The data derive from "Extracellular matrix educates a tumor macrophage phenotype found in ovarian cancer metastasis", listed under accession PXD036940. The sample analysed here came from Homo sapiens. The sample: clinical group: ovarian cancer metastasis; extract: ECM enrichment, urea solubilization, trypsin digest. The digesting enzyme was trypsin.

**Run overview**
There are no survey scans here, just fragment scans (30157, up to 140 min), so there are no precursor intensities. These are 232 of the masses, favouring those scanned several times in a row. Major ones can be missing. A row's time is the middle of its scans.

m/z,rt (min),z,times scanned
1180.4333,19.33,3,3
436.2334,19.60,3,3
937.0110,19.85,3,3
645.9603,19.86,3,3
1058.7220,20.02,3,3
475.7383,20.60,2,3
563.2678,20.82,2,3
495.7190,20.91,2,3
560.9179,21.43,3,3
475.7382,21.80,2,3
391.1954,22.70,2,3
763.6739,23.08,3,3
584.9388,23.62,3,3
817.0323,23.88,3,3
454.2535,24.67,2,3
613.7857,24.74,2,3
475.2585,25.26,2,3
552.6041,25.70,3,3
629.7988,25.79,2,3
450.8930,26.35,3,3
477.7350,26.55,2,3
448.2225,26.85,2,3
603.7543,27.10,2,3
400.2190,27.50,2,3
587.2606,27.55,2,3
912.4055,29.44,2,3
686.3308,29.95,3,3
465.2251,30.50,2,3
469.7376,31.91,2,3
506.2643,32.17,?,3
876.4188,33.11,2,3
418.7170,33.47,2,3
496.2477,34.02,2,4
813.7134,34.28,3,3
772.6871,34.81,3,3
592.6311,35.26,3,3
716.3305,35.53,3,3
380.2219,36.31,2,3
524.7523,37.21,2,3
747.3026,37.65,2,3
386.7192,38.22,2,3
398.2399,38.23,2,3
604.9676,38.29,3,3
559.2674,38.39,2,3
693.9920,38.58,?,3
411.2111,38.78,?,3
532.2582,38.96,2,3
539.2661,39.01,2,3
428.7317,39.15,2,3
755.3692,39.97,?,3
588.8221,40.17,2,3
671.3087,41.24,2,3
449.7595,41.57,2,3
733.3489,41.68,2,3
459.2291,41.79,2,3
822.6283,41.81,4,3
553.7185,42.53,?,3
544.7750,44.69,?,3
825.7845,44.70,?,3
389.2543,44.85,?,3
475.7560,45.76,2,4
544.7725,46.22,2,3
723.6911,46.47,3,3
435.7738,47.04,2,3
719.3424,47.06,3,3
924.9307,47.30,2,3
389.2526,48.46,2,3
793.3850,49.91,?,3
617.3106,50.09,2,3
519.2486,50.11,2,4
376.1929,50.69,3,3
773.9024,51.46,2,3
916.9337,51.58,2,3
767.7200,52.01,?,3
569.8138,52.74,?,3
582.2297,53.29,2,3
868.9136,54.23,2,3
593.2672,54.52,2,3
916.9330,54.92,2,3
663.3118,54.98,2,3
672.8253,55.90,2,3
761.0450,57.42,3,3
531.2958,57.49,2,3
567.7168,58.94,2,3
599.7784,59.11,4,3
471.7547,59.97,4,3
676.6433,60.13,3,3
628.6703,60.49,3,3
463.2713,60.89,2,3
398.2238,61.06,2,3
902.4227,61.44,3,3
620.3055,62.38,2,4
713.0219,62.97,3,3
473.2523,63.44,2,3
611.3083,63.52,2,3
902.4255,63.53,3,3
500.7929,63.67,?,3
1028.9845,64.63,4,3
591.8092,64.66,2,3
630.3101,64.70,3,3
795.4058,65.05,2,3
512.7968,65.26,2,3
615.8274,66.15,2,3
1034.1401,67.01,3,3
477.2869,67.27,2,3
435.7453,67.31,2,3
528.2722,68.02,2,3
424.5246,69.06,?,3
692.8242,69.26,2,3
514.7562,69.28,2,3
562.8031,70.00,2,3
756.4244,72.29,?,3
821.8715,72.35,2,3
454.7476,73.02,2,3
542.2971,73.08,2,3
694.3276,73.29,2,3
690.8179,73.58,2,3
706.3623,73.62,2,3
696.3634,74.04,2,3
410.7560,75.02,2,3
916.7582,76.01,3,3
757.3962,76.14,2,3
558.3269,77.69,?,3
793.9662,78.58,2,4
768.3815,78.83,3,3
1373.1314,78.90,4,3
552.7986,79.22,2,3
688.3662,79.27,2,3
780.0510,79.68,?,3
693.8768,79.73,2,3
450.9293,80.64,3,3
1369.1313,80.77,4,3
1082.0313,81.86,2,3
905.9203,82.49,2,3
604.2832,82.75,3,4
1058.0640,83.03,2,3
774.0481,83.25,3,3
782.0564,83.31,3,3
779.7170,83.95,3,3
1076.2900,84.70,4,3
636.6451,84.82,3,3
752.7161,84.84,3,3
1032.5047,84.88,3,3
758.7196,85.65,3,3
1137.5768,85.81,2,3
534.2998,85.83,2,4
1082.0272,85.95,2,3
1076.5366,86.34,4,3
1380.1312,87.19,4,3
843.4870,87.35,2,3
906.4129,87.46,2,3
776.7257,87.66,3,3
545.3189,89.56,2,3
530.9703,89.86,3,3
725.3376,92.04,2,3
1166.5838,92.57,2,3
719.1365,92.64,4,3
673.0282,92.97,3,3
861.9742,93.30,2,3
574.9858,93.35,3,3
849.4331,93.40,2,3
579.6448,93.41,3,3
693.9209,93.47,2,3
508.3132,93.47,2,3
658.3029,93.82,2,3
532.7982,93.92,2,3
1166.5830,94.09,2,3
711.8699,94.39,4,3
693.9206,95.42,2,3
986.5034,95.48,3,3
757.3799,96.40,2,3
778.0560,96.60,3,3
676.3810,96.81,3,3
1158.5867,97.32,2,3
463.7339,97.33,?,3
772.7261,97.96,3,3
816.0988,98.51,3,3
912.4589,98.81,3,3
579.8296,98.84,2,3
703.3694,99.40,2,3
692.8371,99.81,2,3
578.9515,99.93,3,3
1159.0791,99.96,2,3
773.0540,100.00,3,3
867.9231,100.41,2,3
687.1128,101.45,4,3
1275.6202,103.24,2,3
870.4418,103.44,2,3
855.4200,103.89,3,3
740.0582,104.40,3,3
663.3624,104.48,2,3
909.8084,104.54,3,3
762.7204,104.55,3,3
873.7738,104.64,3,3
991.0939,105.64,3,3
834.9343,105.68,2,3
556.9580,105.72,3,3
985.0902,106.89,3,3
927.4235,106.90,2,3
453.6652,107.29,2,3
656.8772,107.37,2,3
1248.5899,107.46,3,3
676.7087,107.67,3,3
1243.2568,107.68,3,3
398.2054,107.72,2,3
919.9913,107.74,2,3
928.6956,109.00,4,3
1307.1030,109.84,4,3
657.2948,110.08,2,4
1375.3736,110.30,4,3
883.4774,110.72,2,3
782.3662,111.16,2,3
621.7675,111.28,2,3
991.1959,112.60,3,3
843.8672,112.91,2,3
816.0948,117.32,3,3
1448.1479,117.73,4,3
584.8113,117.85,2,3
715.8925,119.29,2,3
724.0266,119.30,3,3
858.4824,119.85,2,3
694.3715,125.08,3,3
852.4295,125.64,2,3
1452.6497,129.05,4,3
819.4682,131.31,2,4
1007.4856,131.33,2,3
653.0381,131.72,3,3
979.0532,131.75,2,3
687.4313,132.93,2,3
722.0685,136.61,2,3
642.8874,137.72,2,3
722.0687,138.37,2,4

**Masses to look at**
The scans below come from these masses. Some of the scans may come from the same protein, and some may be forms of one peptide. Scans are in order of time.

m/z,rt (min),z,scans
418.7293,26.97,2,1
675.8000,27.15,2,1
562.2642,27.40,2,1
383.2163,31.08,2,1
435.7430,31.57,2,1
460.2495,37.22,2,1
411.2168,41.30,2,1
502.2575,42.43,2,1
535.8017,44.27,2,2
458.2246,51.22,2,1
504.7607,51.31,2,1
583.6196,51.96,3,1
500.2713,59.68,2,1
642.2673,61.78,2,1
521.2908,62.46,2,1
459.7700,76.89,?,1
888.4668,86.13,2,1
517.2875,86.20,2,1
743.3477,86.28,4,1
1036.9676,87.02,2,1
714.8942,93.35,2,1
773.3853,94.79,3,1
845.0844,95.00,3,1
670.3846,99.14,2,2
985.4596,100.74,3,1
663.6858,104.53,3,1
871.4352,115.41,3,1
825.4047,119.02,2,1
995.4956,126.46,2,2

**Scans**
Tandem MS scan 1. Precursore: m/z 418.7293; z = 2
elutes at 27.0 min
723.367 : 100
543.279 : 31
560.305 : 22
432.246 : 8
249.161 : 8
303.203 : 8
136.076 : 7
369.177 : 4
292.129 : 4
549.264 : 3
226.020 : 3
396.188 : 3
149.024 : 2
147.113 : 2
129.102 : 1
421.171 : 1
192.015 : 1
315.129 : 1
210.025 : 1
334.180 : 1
Fragment annotation: y1 (147.11) | y3 (303.20) | y4 (432.25) | y5 (560.31) | y6 (723.37) | y1-H2O (129.10) | y5-NH3 (543.28) | a2 (249.16) | int. YQ (292.13) | int. QEG (315.13) | int. YQE (421.17) | imm Y (136.08)
Suggested sequence: IYQEGVK
Estimated confidence: secure
Other possibilities: nothing close
Source protein: Trifunctional enzyme subunit alpha, mitochondrial (HADHA, P40939)

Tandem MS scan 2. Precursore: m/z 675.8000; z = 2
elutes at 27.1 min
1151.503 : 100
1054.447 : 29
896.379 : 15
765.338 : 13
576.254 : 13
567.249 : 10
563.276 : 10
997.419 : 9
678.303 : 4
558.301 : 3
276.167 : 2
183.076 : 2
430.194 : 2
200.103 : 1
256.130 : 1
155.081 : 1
Fragment annotation: y2 (276.17) | y5 (563.28) | y6 (678.30) | y7 (765.34) | y8 (896.38) | y9 (997.42) | y10 (1054.45) | y11 (1151.50) | y11^2 (576.25) | b2 (200.10) | y11-H2O^2 (567.25) | b2-NH3 (183.08) | int. PG (155.08) | int. PGT (256.13)
Suggested sequence: AQPGTMSN[+0.9840]GTETR
Estimated confidence: secure
Other possibilities: nothing close
Source protein: Sushi domain-containing protein 2 (SUSD2, Q9UGT4)

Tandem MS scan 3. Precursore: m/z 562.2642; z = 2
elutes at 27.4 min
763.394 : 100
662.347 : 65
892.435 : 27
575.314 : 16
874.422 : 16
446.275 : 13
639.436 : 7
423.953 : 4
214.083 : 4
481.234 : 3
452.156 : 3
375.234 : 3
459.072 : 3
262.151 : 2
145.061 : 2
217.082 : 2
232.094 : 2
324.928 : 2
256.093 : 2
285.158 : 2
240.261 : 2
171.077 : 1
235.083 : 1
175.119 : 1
Fragment annotation: y1 (175.12) | y2 (262.15) | y3 (375.23) | y4 (446.28) | y5 (575.31) | y6 (662.35) | y7 (763.39) | y8 (892.44) | b2 (145.06) | b3 (232.09) | y8-H2O (874.42) | y9-H2O^2 (481.23) | b3-H2O (214.08) | int. SE (217.08)
Suggested sequence: SGSETSEALSR
Estimated confidence: secure
Other possibilities: nothing close
Source protein: Fatty acid synthase (FASN, P49327)

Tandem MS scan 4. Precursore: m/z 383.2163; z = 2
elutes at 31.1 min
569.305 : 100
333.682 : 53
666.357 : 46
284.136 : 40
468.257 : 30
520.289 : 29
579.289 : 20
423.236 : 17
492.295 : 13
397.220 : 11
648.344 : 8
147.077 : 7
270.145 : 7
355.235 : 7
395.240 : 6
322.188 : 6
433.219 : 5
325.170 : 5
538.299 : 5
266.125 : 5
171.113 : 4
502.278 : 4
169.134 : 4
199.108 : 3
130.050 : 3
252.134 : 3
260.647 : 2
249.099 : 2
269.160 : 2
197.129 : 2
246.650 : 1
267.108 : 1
Fragment annotation: y1 (147.08) | y2 (284.14) | y3 (397.22) | y4 (468.26) | y5 (569.31) | y6 (666.36) | y6^2 (333.68) | b2 (197.13) | y1-NH3 (130.05) | y2-H2O (266.13) | y2-NH3 (267.11) | y6-H2O (648.34) | y6-NH3^2 (325.17) | a2 (169.13) | int. PT-CO (171.11) | int. PT (199.11) | int. PTA-H2O (252.13) | int. PTA (270.15) | int. AIH (322.19) | int. TAIH (423.24) | int. PTAIH (520.29)
Suggested sequence: VPTAIHQ
Estimated confidence: secure
Other possibilities: nothing close
Source protein: Prolargin (PRELP, P51888)

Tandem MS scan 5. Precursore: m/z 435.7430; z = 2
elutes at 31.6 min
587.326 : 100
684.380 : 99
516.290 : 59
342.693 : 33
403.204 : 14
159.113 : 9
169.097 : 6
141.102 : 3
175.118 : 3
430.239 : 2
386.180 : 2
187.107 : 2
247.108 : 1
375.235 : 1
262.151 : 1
Fragment annotation: y1 (175.12) | y3 (403.20) | y4 (516.29) | y5 (587.33) | y6 (684.38) | y6^2 (342.69) | b2 (187.11) | y3-NH3 (386.18) | b2-H2O (169.10) | a2 (159.11)
Suggested sequence: SVPAINNR
Estimated confidence: secure
Other possibilities: nothing close
Source protein: Prolargin (PRELP, P51888)

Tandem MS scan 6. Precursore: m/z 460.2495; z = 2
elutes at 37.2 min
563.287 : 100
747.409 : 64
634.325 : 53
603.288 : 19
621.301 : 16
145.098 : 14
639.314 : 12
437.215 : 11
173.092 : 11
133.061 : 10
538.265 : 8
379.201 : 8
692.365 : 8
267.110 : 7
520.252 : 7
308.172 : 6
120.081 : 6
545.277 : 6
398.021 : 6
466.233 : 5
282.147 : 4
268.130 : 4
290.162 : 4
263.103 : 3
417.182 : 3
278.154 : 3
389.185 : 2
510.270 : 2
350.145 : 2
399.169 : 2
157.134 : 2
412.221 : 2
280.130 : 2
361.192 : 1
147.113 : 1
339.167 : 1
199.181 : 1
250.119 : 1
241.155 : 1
Fragment annotation: y1 (147.11) | y2 (278.15) | y3 (379.20) | y4 (466.23) | y5 (563.29) | y5^2 (282.15) | y6 (634.33) | y7 (747.41) | b2 (173.09) | y3-H2O (361.19) | y5-H2O (545.28) | a2 (145.10) | int. PSTM (417.18)
Suggested sequence: TALAPSTMK
Estimated confidence: secure
Other possibilities: nothing close
Source protein: Actin, cytoplasmic 2 (ACTG1, P63261) (or a close relative)

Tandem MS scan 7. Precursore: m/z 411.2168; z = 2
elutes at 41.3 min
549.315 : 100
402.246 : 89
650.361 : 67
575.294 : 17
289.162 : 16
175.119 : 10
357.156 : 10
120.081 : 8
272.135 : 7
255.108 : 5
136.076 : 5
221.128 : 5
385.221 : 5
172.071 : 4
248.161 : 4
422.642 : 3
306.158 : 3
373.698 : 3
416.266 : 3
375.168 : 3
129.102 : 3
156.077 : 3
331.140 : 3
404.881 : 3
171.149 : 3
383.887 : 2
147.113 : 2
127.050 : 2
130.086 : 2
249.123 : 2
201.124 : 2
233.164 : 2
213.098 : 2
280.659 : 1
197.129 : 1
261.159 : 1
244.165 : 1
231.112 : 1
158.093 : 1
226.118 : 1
Fragment annotation: y1 (175.12) | y2 (289.16) | y3 (402.25) | y4 (549.32) | y5 (650.36) | b2 (172.07) | y1-NH3 (158.09) | y2-NH3 (272.14) | y3-NH3 (385.22) | y6-H2O^2 (373.70) | b3-H2O (255.11) | int. TF-CO (221.13) | int. TF-H2O (231.11) | int. FL-CO (233.16) | int. TF (249.12) | int. FL (261.16) | imm F (120.08)
Suggested sequence: GNTFLNR
Estimated confidence: secure
Other possibilities: nothing close
Source protein: EH domain-containing protein 2 (EHD2, Q9NZN4)

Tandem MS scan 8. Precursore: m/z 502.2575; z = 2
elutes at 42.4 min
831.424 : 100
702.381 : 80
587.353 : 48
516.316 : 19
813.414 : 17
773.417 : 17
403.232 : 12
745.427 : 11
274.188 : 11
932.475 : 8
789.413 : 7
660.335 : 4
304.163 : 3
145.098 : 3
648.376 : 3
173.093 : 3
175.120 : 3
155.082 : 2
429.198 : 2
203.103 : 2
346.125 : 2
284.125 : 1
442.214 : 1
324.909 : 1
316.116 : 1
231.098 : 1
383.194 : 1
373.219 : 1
Fragment annotation: y1 (175.12) | y2 (274.19) | y3 (403.23) | y4 (516.32) | y5 (587.35) | y6 (702.38) | y7 (831.42) | y8 (932.48) | b2 (173.09) | y7-H2O (813.41) | b2-H2O (155.08) | b3-H2O (284.13) | a2 (145.10) | int. TE-CO (203.10) | int. TE (231.10) | int. EDA (316.12) | int. TED (346.13) | int. EDAL (429.20)
Suggested sequence: ATEDALEVR
Estimated confidence: secure
Other possibilities: nothing close
Source protein: Unconventional myosin-Ic (MYO1C, O00159)

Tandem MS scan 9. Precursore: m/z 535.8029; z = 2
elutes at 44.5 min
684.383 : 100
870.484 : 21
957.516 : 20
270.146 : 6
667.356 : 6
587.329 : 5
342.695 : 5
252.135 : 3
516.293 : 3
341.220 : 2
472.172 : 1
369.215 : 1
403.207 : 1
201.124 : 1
Compared with scan 5, this peptide measures about 200.12 Da heavier. Recurring here: that scan's y3, y4, y5, y6 and y6^2.
Fragment annotation: y3 (403.21) | y4 (516.29) | y5 (587.33) | y6 (684.38) | y6^2 (342.70) | y8 (870.48) | y9 (957.52) | b2 (201.12) | y6-NH3 (667.36) | b3-H2O (270.15) | b4-H2O (369.22)
Suggested sequence: ISSVPAINNR
Estimated confidence: secure
Other possibilities: nothing close
Source protein: Prolargin (PRELP, P51888)

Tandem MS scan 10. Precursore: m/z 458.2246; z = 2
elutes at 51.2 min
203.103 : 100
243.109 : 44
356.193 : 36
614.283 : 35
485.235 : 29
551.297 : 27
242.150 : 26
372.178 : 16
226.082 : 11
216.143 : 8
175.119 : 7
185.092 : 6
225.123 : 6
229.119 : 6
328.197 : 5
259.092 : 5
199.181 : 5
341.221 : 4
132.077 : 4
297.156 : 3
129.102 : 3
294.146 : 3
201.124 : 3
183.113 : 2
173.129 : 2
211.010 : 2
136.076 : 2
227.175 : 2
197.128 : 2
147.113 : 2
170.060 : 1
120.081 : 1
Fragment annotation: y2 (203.10) | b2 (243.11) | b3 (356.19) | b4 (485.24) | b5 (614.28) | y2-H2O (185.09) | b2-NH3 (226.08) | a3 (328.20) | int. VP (197.13) | int. EV-CO (201.12) | int. EV (229.12) | int. QL (242.15) | int. EE (259.09) | int. LEE (372.18)
Suggested sequence: NQLEEVPS
Estimated confidence: secure
Other possibilities: nothing close
Source protein: Prolargin (PRELP, P51888)

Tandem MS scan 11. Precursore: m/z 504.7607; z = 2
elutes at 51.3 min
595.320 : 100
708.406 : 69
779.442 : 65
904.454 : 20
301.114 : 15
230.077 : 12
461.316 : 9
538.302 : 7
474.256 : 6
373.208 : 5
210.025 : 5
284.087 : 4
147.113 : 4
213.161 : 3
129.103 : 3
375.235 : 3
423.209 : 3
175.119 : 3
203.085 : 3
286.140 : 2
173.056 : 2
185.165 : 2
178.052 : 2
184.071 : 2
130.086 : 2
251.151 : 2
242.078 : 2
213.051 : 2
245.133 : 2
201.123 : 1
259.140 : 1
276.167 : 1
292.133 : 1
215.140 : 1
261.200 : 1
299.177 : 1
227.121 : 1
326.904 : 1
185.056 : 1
Fragment annotation: y1 (175.12) | y2 (276.17) | y3 (375.24) | y4 (538.30) | y5 (595.32) | y6 (708.41) | y7 (779.44) | b2 (230.08) | b3 (301.11) | y2-NH3 (259.14) | b2-NH3 (213.05) | b3-NH3 (284.09) | int. VT (201.12)
Suggested sequence: NDALGYVTR
Estimated confidence: secure
Other possibilities: nothing close
Source protein: Collagen alpha-1(VI) chain (COL6A1, P12109)

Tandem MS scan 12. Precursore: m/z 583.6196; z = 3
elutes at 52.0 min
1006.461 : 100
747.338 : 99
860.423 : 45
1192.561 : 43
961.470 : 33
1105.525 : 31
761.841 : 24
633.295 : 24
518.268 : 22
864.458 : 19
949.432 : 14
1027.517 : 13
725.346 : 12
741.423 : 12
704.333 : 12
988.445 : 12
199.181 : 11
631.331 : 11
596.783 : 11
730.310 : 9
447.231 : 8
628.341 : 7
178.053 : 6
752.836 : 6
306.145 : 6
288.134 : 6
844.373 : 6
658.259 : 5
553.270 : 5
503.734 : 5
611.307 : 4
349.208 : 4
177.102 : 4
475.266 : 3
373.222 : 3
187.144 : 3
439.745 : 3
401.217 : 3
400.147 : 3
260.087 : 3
Fragment annotation: y3 (349.21) | y5 (611.31) | y6 (725.35) | y8 (949.43) | y9 (1006.46) | y9^2 (503.73) | y10 (1105.53) | y10^2 (553.27) | y11 (1192.56) | y11^2 (596.78) | y14^2 (704.33) | y15^2 (761.84) | y9-H2O (988.45) | y15-H2O^2 (752.84) | a2 (199.18) | int. DGS (260.09)
Suggested sequence: LLDGSASVGSHNFDTTK
Estimated confidence: secure
Other possibilities: nothing close
Source protein: Collagen alpha-1(VI) chain (COL6A1, P12109)

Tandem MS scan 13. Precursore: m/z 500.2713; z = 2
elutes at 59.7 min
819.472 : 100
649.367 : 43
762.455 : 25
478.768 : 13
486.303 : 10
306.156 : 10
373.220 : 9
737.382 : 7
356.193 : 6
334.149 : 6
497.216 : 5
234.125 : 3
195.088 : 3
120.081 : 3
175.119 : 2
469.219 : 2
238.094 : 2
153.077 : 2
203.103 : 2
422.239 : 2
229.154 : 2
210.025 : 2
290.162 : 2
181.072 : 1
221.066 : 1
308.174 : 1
Fragment annotation: y1 (175.12) | y3 (373.22) | y4 (486.30) | y5 (649.37) | y6 (762.46) | y7 (819.47) | b1 (181.07) | b2 (238.09) | y3-NH3 (356.19) | a1 (153.08)
Suggested sequence: [+43.0058]-HGLYLPTR
Estimated confidence: probable
Other possibilities: nothing close
Source protein: Fatty acid synthase (FASN, P49327)

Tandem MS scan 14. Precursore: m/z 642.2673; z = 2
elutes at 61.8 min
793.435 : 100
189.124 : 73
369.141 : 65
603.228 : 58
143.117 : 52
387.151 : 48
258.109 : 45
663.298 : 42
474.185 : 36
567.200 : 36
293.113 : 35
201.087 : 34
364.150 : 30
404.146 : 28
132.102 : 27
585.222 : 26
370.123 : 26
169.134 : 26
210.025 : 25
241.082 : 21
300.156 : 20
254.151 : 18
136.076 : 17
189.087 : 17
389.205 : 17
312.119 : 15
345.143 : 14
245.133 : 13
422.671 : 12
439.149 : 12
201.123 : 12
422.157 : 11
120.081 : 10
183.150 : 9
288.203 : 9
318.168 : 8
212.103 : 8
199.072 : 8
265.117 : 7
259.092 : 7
Fragment annotation: y1 (132.10) | y2 (189.12) | y3 (318.17) | y4 (389.21) | b3 (345.14) | b4 (474.19) | b5 (603.23) | y3-H2O (300.16) | y6-H2O (663.30) | b2-H2O (199.07) | b5-H2O (585.22) | a2 (189.09) | int. AEG (258.11) | int. YEA (364.15) | int. EQE-H2O (369.14) | int. EQE (387.15) | int. EEY-H2O (404.15) | int. EEY (422.16) | imm Y (136.08)
Suggested sequence: SEQEEYEAEGI
Estimated confidence: secure
Other possibilities: nothing close
Source protein: Unconventional myosin-Ic (MYO1C, O00159)

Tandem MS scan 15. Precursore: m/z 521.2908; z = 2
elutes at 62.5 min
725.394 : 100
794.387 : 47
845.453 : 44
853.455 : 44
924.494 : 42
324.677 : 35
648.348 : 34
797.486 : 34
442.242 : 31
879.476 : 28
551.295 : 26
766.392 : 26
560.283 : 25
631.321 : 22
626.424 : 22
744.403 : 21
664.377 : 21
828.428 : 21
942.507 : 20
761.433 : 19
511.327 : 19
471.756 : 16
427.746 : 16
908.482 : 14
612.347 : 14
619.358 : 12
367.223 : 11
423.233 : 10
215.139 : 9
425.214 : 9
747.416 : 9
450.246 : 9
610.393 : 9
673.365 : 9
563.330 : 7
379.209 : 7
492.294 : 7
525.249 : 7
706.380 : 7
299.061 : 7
Relative to scan 4, the neutral mass is about 276.15 Da heavier. Moved by the same mass: that scan's y2 to 560.28 (y4 here), y3 to 673.37 (y5 here), y4 to 744.40 (y6 here), y5 to 845.45 (y7 here), y6 to 942.51 (y8 here).
Fragment annotation: y4 (560.28) | y5 (673.37) | y6 (744.40) | y7 (845.45) | y7^2 (423.23) | y8 (942.51) | y8^2 (471.76) | b6 (619.36) | b7 (747.42) | y7-NH3 (828.43) | y8-H2O (924.49) | int. IHQ (379.21) | int. AIHQ (450.25) | int. IHQL (492.29) | int. PTAIHQ (648.35)
Suggested sequence: VPTAIHQLY
Estimated confidence: secure
Other possibilities: nothing close
Source protein: Prolargin (PRELP, P51888)

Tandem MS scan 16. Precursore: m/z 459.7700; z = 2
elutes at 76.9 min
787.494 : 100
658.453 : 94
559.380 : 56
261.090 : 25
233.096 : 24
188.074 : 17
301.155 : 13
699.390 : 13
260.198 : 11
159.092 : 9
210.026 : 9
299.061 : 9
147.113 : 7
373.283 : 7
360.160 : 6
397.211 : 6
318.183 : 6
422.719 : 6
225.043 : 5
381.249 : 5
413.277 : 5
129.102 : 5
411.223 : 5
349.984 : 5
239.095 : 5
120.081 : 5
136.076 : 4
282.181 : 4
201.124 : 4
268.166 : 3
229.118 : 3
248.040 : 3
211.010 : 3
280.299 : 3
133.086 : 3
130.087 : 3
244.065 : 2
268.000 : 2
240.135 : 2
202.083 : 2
Fragment annotation: y1 (147.11) | y2 (260.20) | y3 (373.28) | y5 (559.38) | y7 (787.49) | b3 (360.16) | y1-H2O (129.10) | y1-NH3 (130.09) | int. SVLL (413.28)
Suggested sequence: MLDSVLLK
Estimated confidence: probable
Other possibilities: nothing close
Source protein: Son of sevenless homolog 2 (SOS2, Q07890)

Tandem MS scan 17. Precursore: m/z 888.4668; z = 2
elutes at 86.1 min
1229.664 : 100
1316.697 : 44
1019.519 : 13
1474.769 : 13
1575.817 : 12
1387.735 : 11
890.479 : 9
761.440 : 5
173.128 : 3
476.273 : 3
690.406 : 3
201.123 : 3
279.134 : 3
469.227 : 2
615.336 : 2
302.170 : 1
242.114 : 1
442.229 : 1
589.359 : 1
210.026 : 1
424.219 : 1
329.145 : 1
Fragment annotation: y4 (476.27) | y5 (589.36) | y6 (690.41) | y7 (761.44) | y8 (890.48) | y9 (1019.52) | y11 (1229.66) | y11^2 (615.34) | y12 (1316.70) | y13 (1387.74) | y14 (1474.77) | y15 (1575.82) | b2 (201.12) | b3 (302.17) | b5-H2O (442.23) | a2 (173.13) | int. PLEE (469.23)
Suggested sequence: TVTSASPLEEATLSELK
Estimated confidence: secure
Other possibilities: nothing close
Source protein: ATP synthase peripheral stalk subunit OSCP, mitochondrial (ATP5PO, P48047)

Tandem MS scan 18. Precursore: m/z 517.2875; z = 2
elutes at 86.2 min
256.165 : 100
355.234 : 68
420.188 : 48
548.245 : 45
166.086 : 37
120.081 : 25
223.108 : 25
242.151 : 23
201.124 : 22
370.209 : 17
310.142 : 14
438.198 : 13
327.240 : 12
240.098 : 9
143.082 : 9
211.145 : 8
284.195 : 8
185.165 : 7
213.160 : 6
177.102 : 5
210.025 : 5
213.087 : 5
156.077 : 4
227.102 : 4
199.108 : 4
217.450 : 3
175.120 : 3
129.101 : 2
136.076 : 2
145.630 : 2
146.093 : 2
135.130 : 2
Fragment annotation: y1 (166.09) | y2 (223.11) | y3 (310.14) | y4 (438.20) | b2 (143.08) | b3 (256.17) | b4 (355.23) | y4-H2O (420.19) | y5-H2O (548.25) | a4 (327.24) | int. LV-CO (185.17) | int. LV (213.16) | int. IQ (242.15) | int. ALV (284.20) | int. IQQ (370.21) | imm F (120.08)
Suggested sequence: AALVIQQSGF
Estimated confidence: secure
Other possibilities: nothing close
Source protein: Collagen alpha-1(XII) chain (COL12A1, Q99715)

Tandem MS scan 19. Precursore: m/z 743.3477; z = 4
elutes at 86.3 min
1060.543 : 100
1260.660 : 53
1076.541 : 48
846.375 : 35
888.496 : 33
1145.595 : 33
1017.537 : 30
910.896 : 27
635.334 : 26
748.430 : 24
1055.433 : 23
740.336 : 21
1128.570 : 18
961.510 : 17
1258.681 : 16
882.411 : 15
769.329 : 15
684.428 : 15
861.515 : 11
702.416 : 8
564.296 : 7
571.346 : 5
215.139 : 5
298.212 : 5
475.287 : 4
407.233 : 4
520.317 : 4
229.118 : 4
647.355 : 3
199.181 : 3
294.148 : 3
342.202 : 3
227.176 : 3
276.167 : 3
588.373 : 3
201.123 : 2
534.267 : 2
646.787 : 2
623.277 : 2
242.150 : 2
Fragment annotation: y2 (294.15) | y3 (407.23) | y4 (520.32) | y6 (748.43) | y7 (861.52) | b7 (623.28) | b16^2 (740.34) | b18^2 (846.38) | b19^2 (910.90) | b21^2 (1055.43) | y5-CH4SO (571.35) | y6-CH4SO (684.43) | b14-NH3^2 (646.79) | int. ILD (342.20)
Suggested sequence: GPEGPQGPP[+15.9949]GHQGPP[+15.9949]GPDEC[+57.0215]EILDIIM[+15.9949]K
Estimated confidence: outside chance
Other possibilities: nothing close
Source protein: Collagen alpha-1(VI) chain (COL6A1, P12109), if the peptide is right

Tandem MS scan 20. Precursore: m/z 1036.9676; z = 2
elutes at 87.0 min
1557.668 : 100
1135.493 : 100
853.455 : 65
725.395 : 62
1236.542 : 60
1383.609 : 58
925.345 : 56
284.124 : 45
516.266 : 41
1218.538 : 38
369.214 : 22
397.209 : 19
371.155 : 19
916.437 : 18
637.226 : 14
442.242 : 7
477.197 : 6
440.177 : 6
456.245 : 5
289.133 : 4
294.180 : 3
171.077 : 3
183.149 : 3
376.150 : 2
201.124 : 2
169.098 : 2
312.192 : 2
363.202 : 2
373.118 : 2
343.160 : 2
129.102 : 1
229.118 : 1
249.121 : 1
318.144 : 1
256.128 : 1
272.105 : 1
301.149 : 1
Fragment annotation: y5 (516.27) | b2 (289.13) | b7 (925.35) | b9 (1135.49) | b10 (1236.54) | b11 (1383.61) | b13 (1557.67) | b2-NH3 (272.11) | b10-H2O (1218.54) | int. PA (169.10) | int. DI-CO (201.12) | int. DI (229.12) | int. SPA (256.13) | int. PAD (284.12) | int. PIT-H2O (294.18) | int. PIT (312.19) | int. SSPA (343.16) | int. SPAD (371.16) | int. C[+57.0215]PD (373.12) | int. PDY (376.15) | int. PADI (397.21) | int. PDYT (477.20) | int. PDYTC[+57.0215] (637.23)
Suggested sequence: KC[+57.0215]PDYTC[+57.0215]PITFSSPADIT
Estimated confidence: probable
Other possibilities: nothing close
Source protein: Collagen alpha-1(VI) chain (COL6A1, P12109)

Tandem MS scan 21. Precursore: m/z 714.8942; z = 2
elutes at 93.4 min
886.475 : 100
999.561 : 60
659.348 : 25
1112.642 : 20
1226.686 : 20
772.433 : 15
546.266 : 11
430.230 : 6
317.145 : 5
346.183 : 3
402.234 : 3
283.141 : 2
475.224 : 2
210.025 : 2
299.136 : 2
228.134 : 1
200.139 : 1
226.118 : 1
Fragment annotation: y3 (346.18) | y4 (475.22) | y5 (546.27) | y6 (659.35) | y7 (772.43) | y8 (886.48) | y9 (999.56) | y10 (1112.64) | y11 (1226.69) | b3 (317.15) | b4 (430.23) | b3-H2O (299.14) | a4 (402.23) | int. NL-CO (200.14) | int. NL (228.13)
Suggested sequence: TTNLINLLAENGR
Estimated confidence: secure
Other possibilities: nothing close
Source protein: ATP synthase peripheral stalk subunit OSCP, mitochondrial (ATP5PO, P48047)

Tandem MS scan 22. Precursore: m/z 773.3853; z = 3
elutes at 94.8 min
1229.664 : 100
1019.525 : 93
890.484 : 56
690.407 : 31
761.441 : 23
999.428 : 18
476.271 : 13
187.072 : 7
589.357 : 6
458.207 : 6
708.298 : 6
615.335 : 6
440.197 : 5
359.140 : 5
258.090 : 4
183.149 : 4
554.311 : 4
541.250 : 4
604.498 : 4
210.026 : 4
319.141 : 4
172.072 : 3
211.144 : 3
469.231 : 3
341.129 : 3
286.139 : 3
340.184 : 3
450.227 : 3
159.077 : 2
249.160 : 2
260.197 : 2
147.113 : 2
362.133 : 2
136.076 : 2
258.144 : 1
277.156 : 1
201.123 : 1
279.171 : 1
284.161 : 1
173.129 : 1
Compared with scan 17, this peptide measures about 542.22 Da heavier. Recurring here: scan 17's y4, y5, y6, y7, y8, y9, y11 and y11^2.
Fragment annotation: y1 (147.11) | y2 (260.20) | y4 (476.27) | y5 (589.36) | y6 (690.41) | y7 (761.44) | y8 (890.48) | y9 (1019.53) | y11 (1229.66) | y11^2 (615.34) | b2 (187.07) | b3 (286.14) | a2 (159.08) | a3 (258.14) | int. TV-CO (173.13) | int. PL-CO (183.15) | int. TV (201.12) | int. PL (211.14) | int. PC[+57.0215] (258.09) | int. PC[+57.0215]T-H2O (341.13) | int. PC[+57.0215]T (359.14) | int. VPC[+57.0215]T (458.21) | int. PLEE (469.23)
Suggested sequence: GEVPC[+57.0215]TVTSASPLEEATLSELK
Estimated confidence: secure
Other possibilities: nothing close
Source protein: ATP synthase peripheral stalk subunit OSCP, mitochondrial (ATP5PO, P48047)

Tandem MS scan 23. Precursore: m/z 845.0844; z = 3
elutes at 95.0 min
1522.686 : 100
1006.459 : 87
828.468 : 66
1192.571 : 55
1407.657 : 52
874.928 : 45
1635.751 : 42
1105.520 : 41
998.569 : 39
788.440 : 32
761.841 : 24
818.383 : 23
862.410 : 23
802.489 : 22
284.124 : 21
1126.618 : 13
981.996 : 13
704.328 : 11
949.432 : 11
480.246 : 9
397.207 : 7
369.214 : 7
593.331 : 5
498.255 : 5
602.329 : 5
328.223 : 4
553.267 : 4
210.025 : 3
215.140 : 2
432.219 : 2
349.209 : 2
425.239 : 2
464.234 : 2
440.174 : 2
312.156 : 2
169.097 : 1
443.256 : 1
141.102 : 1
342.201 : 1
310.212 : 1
Against scan 12, this peptide measures about 784.39 Da heavier. The peaks in common include scan 12's y3, y8, y9, y10, y10^2, y11, y14^2 and y15^2.
Fragment annotation: y3 (349.21) | y4 (464.23) | y7 (862.41) | y8 (949.43) | y9 (1006.46) | y10 (1105.52) | y10^2 (553.27) | y11 (1192.57) | y14 (1407.66) | y14^2 (704.33) | y15 (1522.69) | y15^2 (761.84) | y16 (1635.75) | y16^2 (818.38) | y17^2 (874.93) | y19^2 (982.00) | b11 (1126.62) | b5-H2O (440.17) | int. PA-CO (141.10) | int. PA (169.10) | int. IT (215.14) | int. PAD (284.12) | int. ITI-H2O (310.21) | int. ITI (328.22) | int. LLD (342.20) | int. PADI (397.21) | int. PADIT (498.26)
Suggested sequence: SSPADITILLDGSASVGSHNFDTTK
Estimated confidence: secure
Other possibilities: nothing close
Source protein: Collagen alpha-1(VI) chain (COL6A1, P12109)

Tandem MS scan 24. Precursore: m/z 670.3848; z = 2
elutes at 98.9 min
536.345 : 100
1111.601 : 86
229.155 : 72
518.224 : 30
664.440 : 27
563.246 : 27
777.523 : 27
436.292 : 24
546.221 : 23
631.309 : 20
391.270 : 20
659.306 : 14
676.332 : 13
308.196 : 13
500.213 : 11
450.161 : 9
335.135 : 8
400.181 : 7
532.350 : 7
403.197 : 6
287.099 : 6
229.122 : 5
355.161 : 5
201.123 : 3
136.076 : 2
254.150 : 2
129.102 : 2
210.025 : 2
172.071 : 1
Fragment annotation: y2 (229.16) | y5 (536.35) | y6 (664.44) | y7 (777.52) | b2 (229.12) | b4 (400.18) | b5 (563.25) | b6 (676.33) | b5-NH3 (546.22) | b6-NH3 (659.31) | a2 (201.12) | int. GN (172.07) | int. DGN (287.10) | int. PPI (308.20) | int. GNY (335.14) | int. LKPP (436.29) | int. DGNY (450.16) | imm Y (136.08)
Suggested sequence: LDGNYLKPPIPL
Estimated confidence: secure
Other possibilities: nothing close
Source protein: Prolargin (PRELP, P51888)

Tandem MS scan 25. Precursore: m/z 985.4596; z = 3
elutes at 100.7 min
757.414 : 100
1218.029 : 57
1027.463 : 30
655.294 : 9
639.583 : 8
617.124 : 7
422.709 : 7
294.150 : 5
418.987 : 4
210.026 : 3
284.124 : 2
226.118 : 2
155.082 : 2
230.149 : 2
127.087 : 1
Fragment annotation: b2 (155.08) | b3 (284.12) | b11 (1027.46) | b14^2 (655.29) | a2 (127.09)
Suggested sequence: GPEGPQGPP[+15.9949]GHQGPP[+15.9949]GPDEC[+57.0215]EILDIIMK
Estimated confidence: outside chance
Other possibilities: GPEGPQGPP[+15.9949]GHQGPPGPDEC[+57.0215]EILDIIM[+15.9949]K - outside chance
Positional isomers that this scan does not fully resolve.
Source protein: Collagen alpha-1(VI) chain (COL6A1, P12109), if the peptide is right

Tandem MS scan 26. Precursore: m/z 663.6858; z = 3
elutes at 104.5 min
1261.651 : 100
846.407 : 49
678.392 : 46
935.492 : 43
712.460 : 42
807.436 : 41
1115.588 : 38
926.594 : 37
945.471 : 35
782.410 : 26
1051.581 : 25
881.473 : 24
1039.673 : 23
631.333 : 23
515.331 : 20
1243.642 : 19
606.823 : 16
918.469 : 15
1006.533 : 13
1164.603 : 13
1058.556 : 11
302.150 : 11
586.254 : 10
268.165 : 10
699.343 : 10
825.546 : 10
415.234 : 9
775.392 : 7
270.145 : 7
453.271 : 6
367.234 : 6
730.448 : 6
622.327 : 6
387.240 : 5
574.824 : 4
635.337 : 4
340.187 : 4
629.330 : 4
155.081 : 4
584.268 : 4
Fragment annotation: y5 (515.33) | y6 (678.39) | y7 (807.44) | y8 (935.49) | y9 (1006.53) | y11 (1164.60) | y12 (1261.65) | y12^2 (631.33) | y8-NH3 (918.47) | y12-H2O (1243.64) | y12-H2O^2 (622.33) | int. PG (155.08) | int. LPG (268.17) | int. PGF (302.15) | int. PGFL (415.23) | int. PGTAQE (584.27)
Suggested sequence: VDVPGFLPGTAQEYGGIIR
Estimated confidence: probable
Other possibilities: nothing close
Source protein: Propionyl-CoA carboxylase beta chain, mitochondrial (PCCB, P05166)

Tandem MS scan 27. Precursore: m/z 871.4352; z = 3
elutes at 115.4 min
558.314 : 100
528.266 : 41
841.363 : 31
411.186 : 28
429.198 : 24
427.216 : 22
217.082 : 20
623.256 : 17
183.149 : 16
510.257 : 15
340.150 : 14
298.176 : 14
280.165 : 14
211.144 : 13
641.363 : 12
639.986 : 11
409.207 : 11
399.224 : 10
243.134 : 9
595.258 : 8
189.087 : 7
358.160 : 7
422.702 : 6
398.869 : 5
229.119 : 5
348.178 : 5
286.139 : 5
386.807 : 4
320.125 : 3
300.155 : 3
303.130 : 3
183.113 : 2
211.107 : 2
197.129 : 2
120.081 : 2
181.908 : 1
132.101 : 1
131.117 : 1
Fragment annotation: y1 (132.10) | y3 (348.18) | y5 (558.31) | b2 (229.12) | b3 (358.16) | b4 (429.20) | b5 (528.27) | y2-H2O (243.13) | b2-H2O (211.11) | b3-H2O (340.15) | b4-H2O (411.19) | b5-H2O (510.26) | int. IP-CO (183.15) | int. TS (189.09) | int. IP (211.14) | int. SE (217.08) | int. PIS-H2O (280.17) | int. PIS (298.18) | int. VEA (300.16) | int. SNT (303.13) | int. VEAV (399.22) | int. PISE (427.22) | imm F (120.08)
Suggested sequence: EVEAVIPDHC[+57.0215]IFASNTSALPISEI
Estimated confidence: probable
Other possibilities: nothing close
Source protein: Trifunctional enzyme subunit alpha, mitochondrial (HADHA, P40939)

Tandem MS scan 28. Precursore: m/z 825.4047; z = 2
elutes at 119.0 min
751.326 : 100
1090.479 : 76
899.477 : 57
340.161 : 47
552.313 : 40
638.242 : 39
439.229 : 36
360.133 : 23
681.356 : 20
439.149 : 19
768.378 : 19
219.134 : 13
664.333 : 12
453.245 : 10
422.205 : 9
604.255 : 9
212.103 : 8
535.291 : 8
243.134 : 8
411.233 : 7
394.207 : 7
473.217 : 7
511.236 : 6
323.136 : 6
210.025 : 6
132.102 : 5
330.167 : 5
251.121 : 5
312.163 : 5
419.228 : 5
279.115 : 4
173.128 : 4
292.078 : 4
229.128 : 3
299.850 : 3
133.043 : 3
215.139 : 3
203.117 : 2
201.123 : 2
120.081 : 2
Fragment annotation: y1 (132.10) | y2 (219.13) | y8 (899.48) | b2 (279.12) | b3 (439.15) | b5 (638.24) | b6 (751.33) | b9 (1090.48) | y2-H2O (201.12) | y3-H2O (330.17) | a2 (251.12) | int. PN (212.10) | int. LE-CO (215.14) | int. LE (243.13) | int. MC[+57.0215] (292.08) | int. PNQ (340.16) | int. C[+57.0215]AQ (360.13) | int. PNQV (439.23) | int. QLPN (453.25) | int. C[+57.0215]AQL (473.22) | int. PNQVL (552.31) | int. PNQVLE (681.36) | imm F (120.08) | imm C(cam) (133.04)
Suggested sequence: FMC[+57.0215]AQLPNQVLESI
Estimated confidence: secure
Other possibilities: nothing close
Source protein: EH domain-containing protein 2 (EHD2, Q9NZN4)

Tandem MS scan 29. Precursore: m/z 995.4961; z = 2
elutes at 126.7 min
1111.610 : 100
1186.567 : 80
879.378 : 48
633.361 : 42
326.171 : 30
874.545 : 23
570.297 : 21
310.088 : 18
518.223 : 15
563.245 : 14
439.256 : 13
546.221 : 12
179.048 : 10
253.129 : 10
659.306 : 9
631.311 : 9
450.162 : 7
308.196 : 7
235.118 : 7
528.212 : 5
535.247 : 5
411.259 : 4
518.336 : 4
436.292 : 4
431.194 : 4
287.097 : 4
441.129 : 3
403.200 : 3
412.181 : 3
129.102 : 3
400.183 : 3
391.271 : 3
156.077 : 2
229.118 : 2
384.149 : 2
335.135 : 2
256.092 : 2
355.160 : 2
Compared with scan 24, this peptide measures about 650.22 Da heavier. Shared peaks include that scan's b2, b4 and b5. Shifted by that mass: scan 24's y2 to 879.38 (y7 here), y5 to 1186.57 (y10 here).
Fragment annotation: y1 (179.05) | y2 (310.09) | y3 (441.13) | y7 (879.38) | y10 (1186.57) | b2 (229.12) | b4 (400.18) | b5 (563.25) | b10 (1111.61) | b5-NH3 (546.22) | b6-NH3 (659.31) | a5 (535.25) | int. DGN (287.10) | int. PPI (308.20) | int. PLD (326.17) | int. GNY (335.14) | int. LKPP (436.29) | int. IPLD (439.26) | int. DGNY (450.16) | int. PPIPL (518.34) | int. PLDLM (570.30) | int. PPIPLD (633.36)
Suggested sequence: LDGNYLKPPIPLDLMMC[+57.0215]
Estimated confidence: secure
Other possibilities: nothing close
Source protein: Prolargin (PRELP, P51888)

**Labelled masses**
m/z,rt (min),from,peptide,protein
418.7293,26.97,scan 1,IYQEGVK,HADHA
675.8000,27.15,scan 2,AQPGTMSN[+0.9840]GTETR,SUSD2
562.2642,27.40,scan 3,SGSETSEALSR,FASN
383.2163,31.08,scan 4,VPTAIHQ,PRELP
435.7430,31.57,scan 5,SVPAINNR,PRELP
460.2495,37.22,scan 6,TALAPSTMK,ACTG1 (or a close relative)
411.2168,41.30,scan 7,GNTFLNR,EHD2
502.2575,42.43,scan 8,ATEDALEVR,MYO1C
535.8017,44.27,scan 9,ISSVPAINNR,PRELP
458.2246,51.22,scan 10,NQLEEVPS,PRELP
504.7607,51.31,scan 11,NDALGYVTR,COL6A1
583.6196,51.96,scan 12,LLDGSASVGSHNFDTTK,COL6A1
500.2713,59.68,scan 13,[+43.0058]-HGLYLPTR,FASN
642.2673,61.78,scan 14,SEQEEYEAEGI,MYO1C
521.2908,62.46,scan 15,VPTAIHQLY,PRELP
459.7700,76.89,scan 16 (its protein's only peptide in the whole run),MLDSVLLK,SOS2 (rests on one peptide)
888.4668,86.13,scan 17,TVTSASPLEEATLSELK,ATP5PO
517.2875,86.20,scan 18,AALVIQQSGF,COL12A1
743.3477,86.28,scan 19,GPEGPQGPP[+15.9949]GHQGPP[+15.9949]GPDEC[+57.0215]EILDIIM[+15.9949]K (only a guess),"COL6A1, if the peptide is right"
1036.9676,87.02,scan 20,KC[+57.0215]PDYTC[+57.0215]PITFSSPADIT,COL6A1
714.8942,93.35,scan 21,TTNLINLLAENGR,ATP5PO
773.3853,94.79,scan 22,GEVPC[+57.0215]TVTSASPLEEATLSELK,ATP5PO
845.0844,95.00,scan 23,SSPADITILLDGSASVGSHNFDTTK,COL6A1
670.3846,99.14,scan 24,LDGNYLKPPIPL,PRELP
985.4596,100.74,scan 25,GPEGPQGPP[+15.9949]GHQGPP[+15.9949]GPDEC[+57.0215]EILDIIMK (only a guess),"COL6A1, if the peptide is right"
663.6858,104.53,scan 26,VDVPGFLPGTAQEYGGIIR,PCCB
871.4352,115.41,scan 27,EVEAVIPDHC[+57.0215]IFASNTSALPISEI,HADHA
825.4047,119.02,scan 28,FMC[+57.0215]AQLPNQVLESI,EHD2
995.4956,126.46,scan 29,LDGNYLKPPIPLDLMMC[+57.0215],PRELP

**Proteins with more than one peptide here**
- Scans 1 and 27: 2 peptides of Trifunctional enzyme subunit alpha, mitochondrial (HADHA, P40939). These scans cover residues 461-484 and 638-644 of its 763 residues.
- Scans 3 and 13: 2 peptides of Fatty acid synthase (FASN, P49327). These scans cover residues 112-122 and 1044-1051 of its 2511 residues.
- Scans 4, 5, 9, 10, 15, 24 and 29: 7 peptides of Prolargin (PRELP, P51888). These scans cover residues 160-167, 240-248, 303-312 and 357-373 of its 382 residues.
- Scans 7 and 28: 2 peptides of EH domain-containing protein 2 (EHD2, Q9NZN4). These scans cover residues 129-149 of its 543 residues.
- Scans 8 and 14: 2 peptides of Unconventional myosin-Ic (MYO1C, O00159). These scans cover residues 456-466 and 725-733 of its 1063 residues.
- Scans 11, 12, 20 and 23: 4 peptides of Collagen alpha-1(VI) chain (COL6A1, P12109). These scans cover residues 814-849 and 917-925 of its 1028 residues. Scans 19 and 25 may belong here too.
- Scans 17, 21 and 22: 3 peptides of ATP synthase peripheral stalk subunit OSCP, mitochondrial (ATP5PO, P48047). These scans cover residues 105-117 and 137-158 of its 213 residues.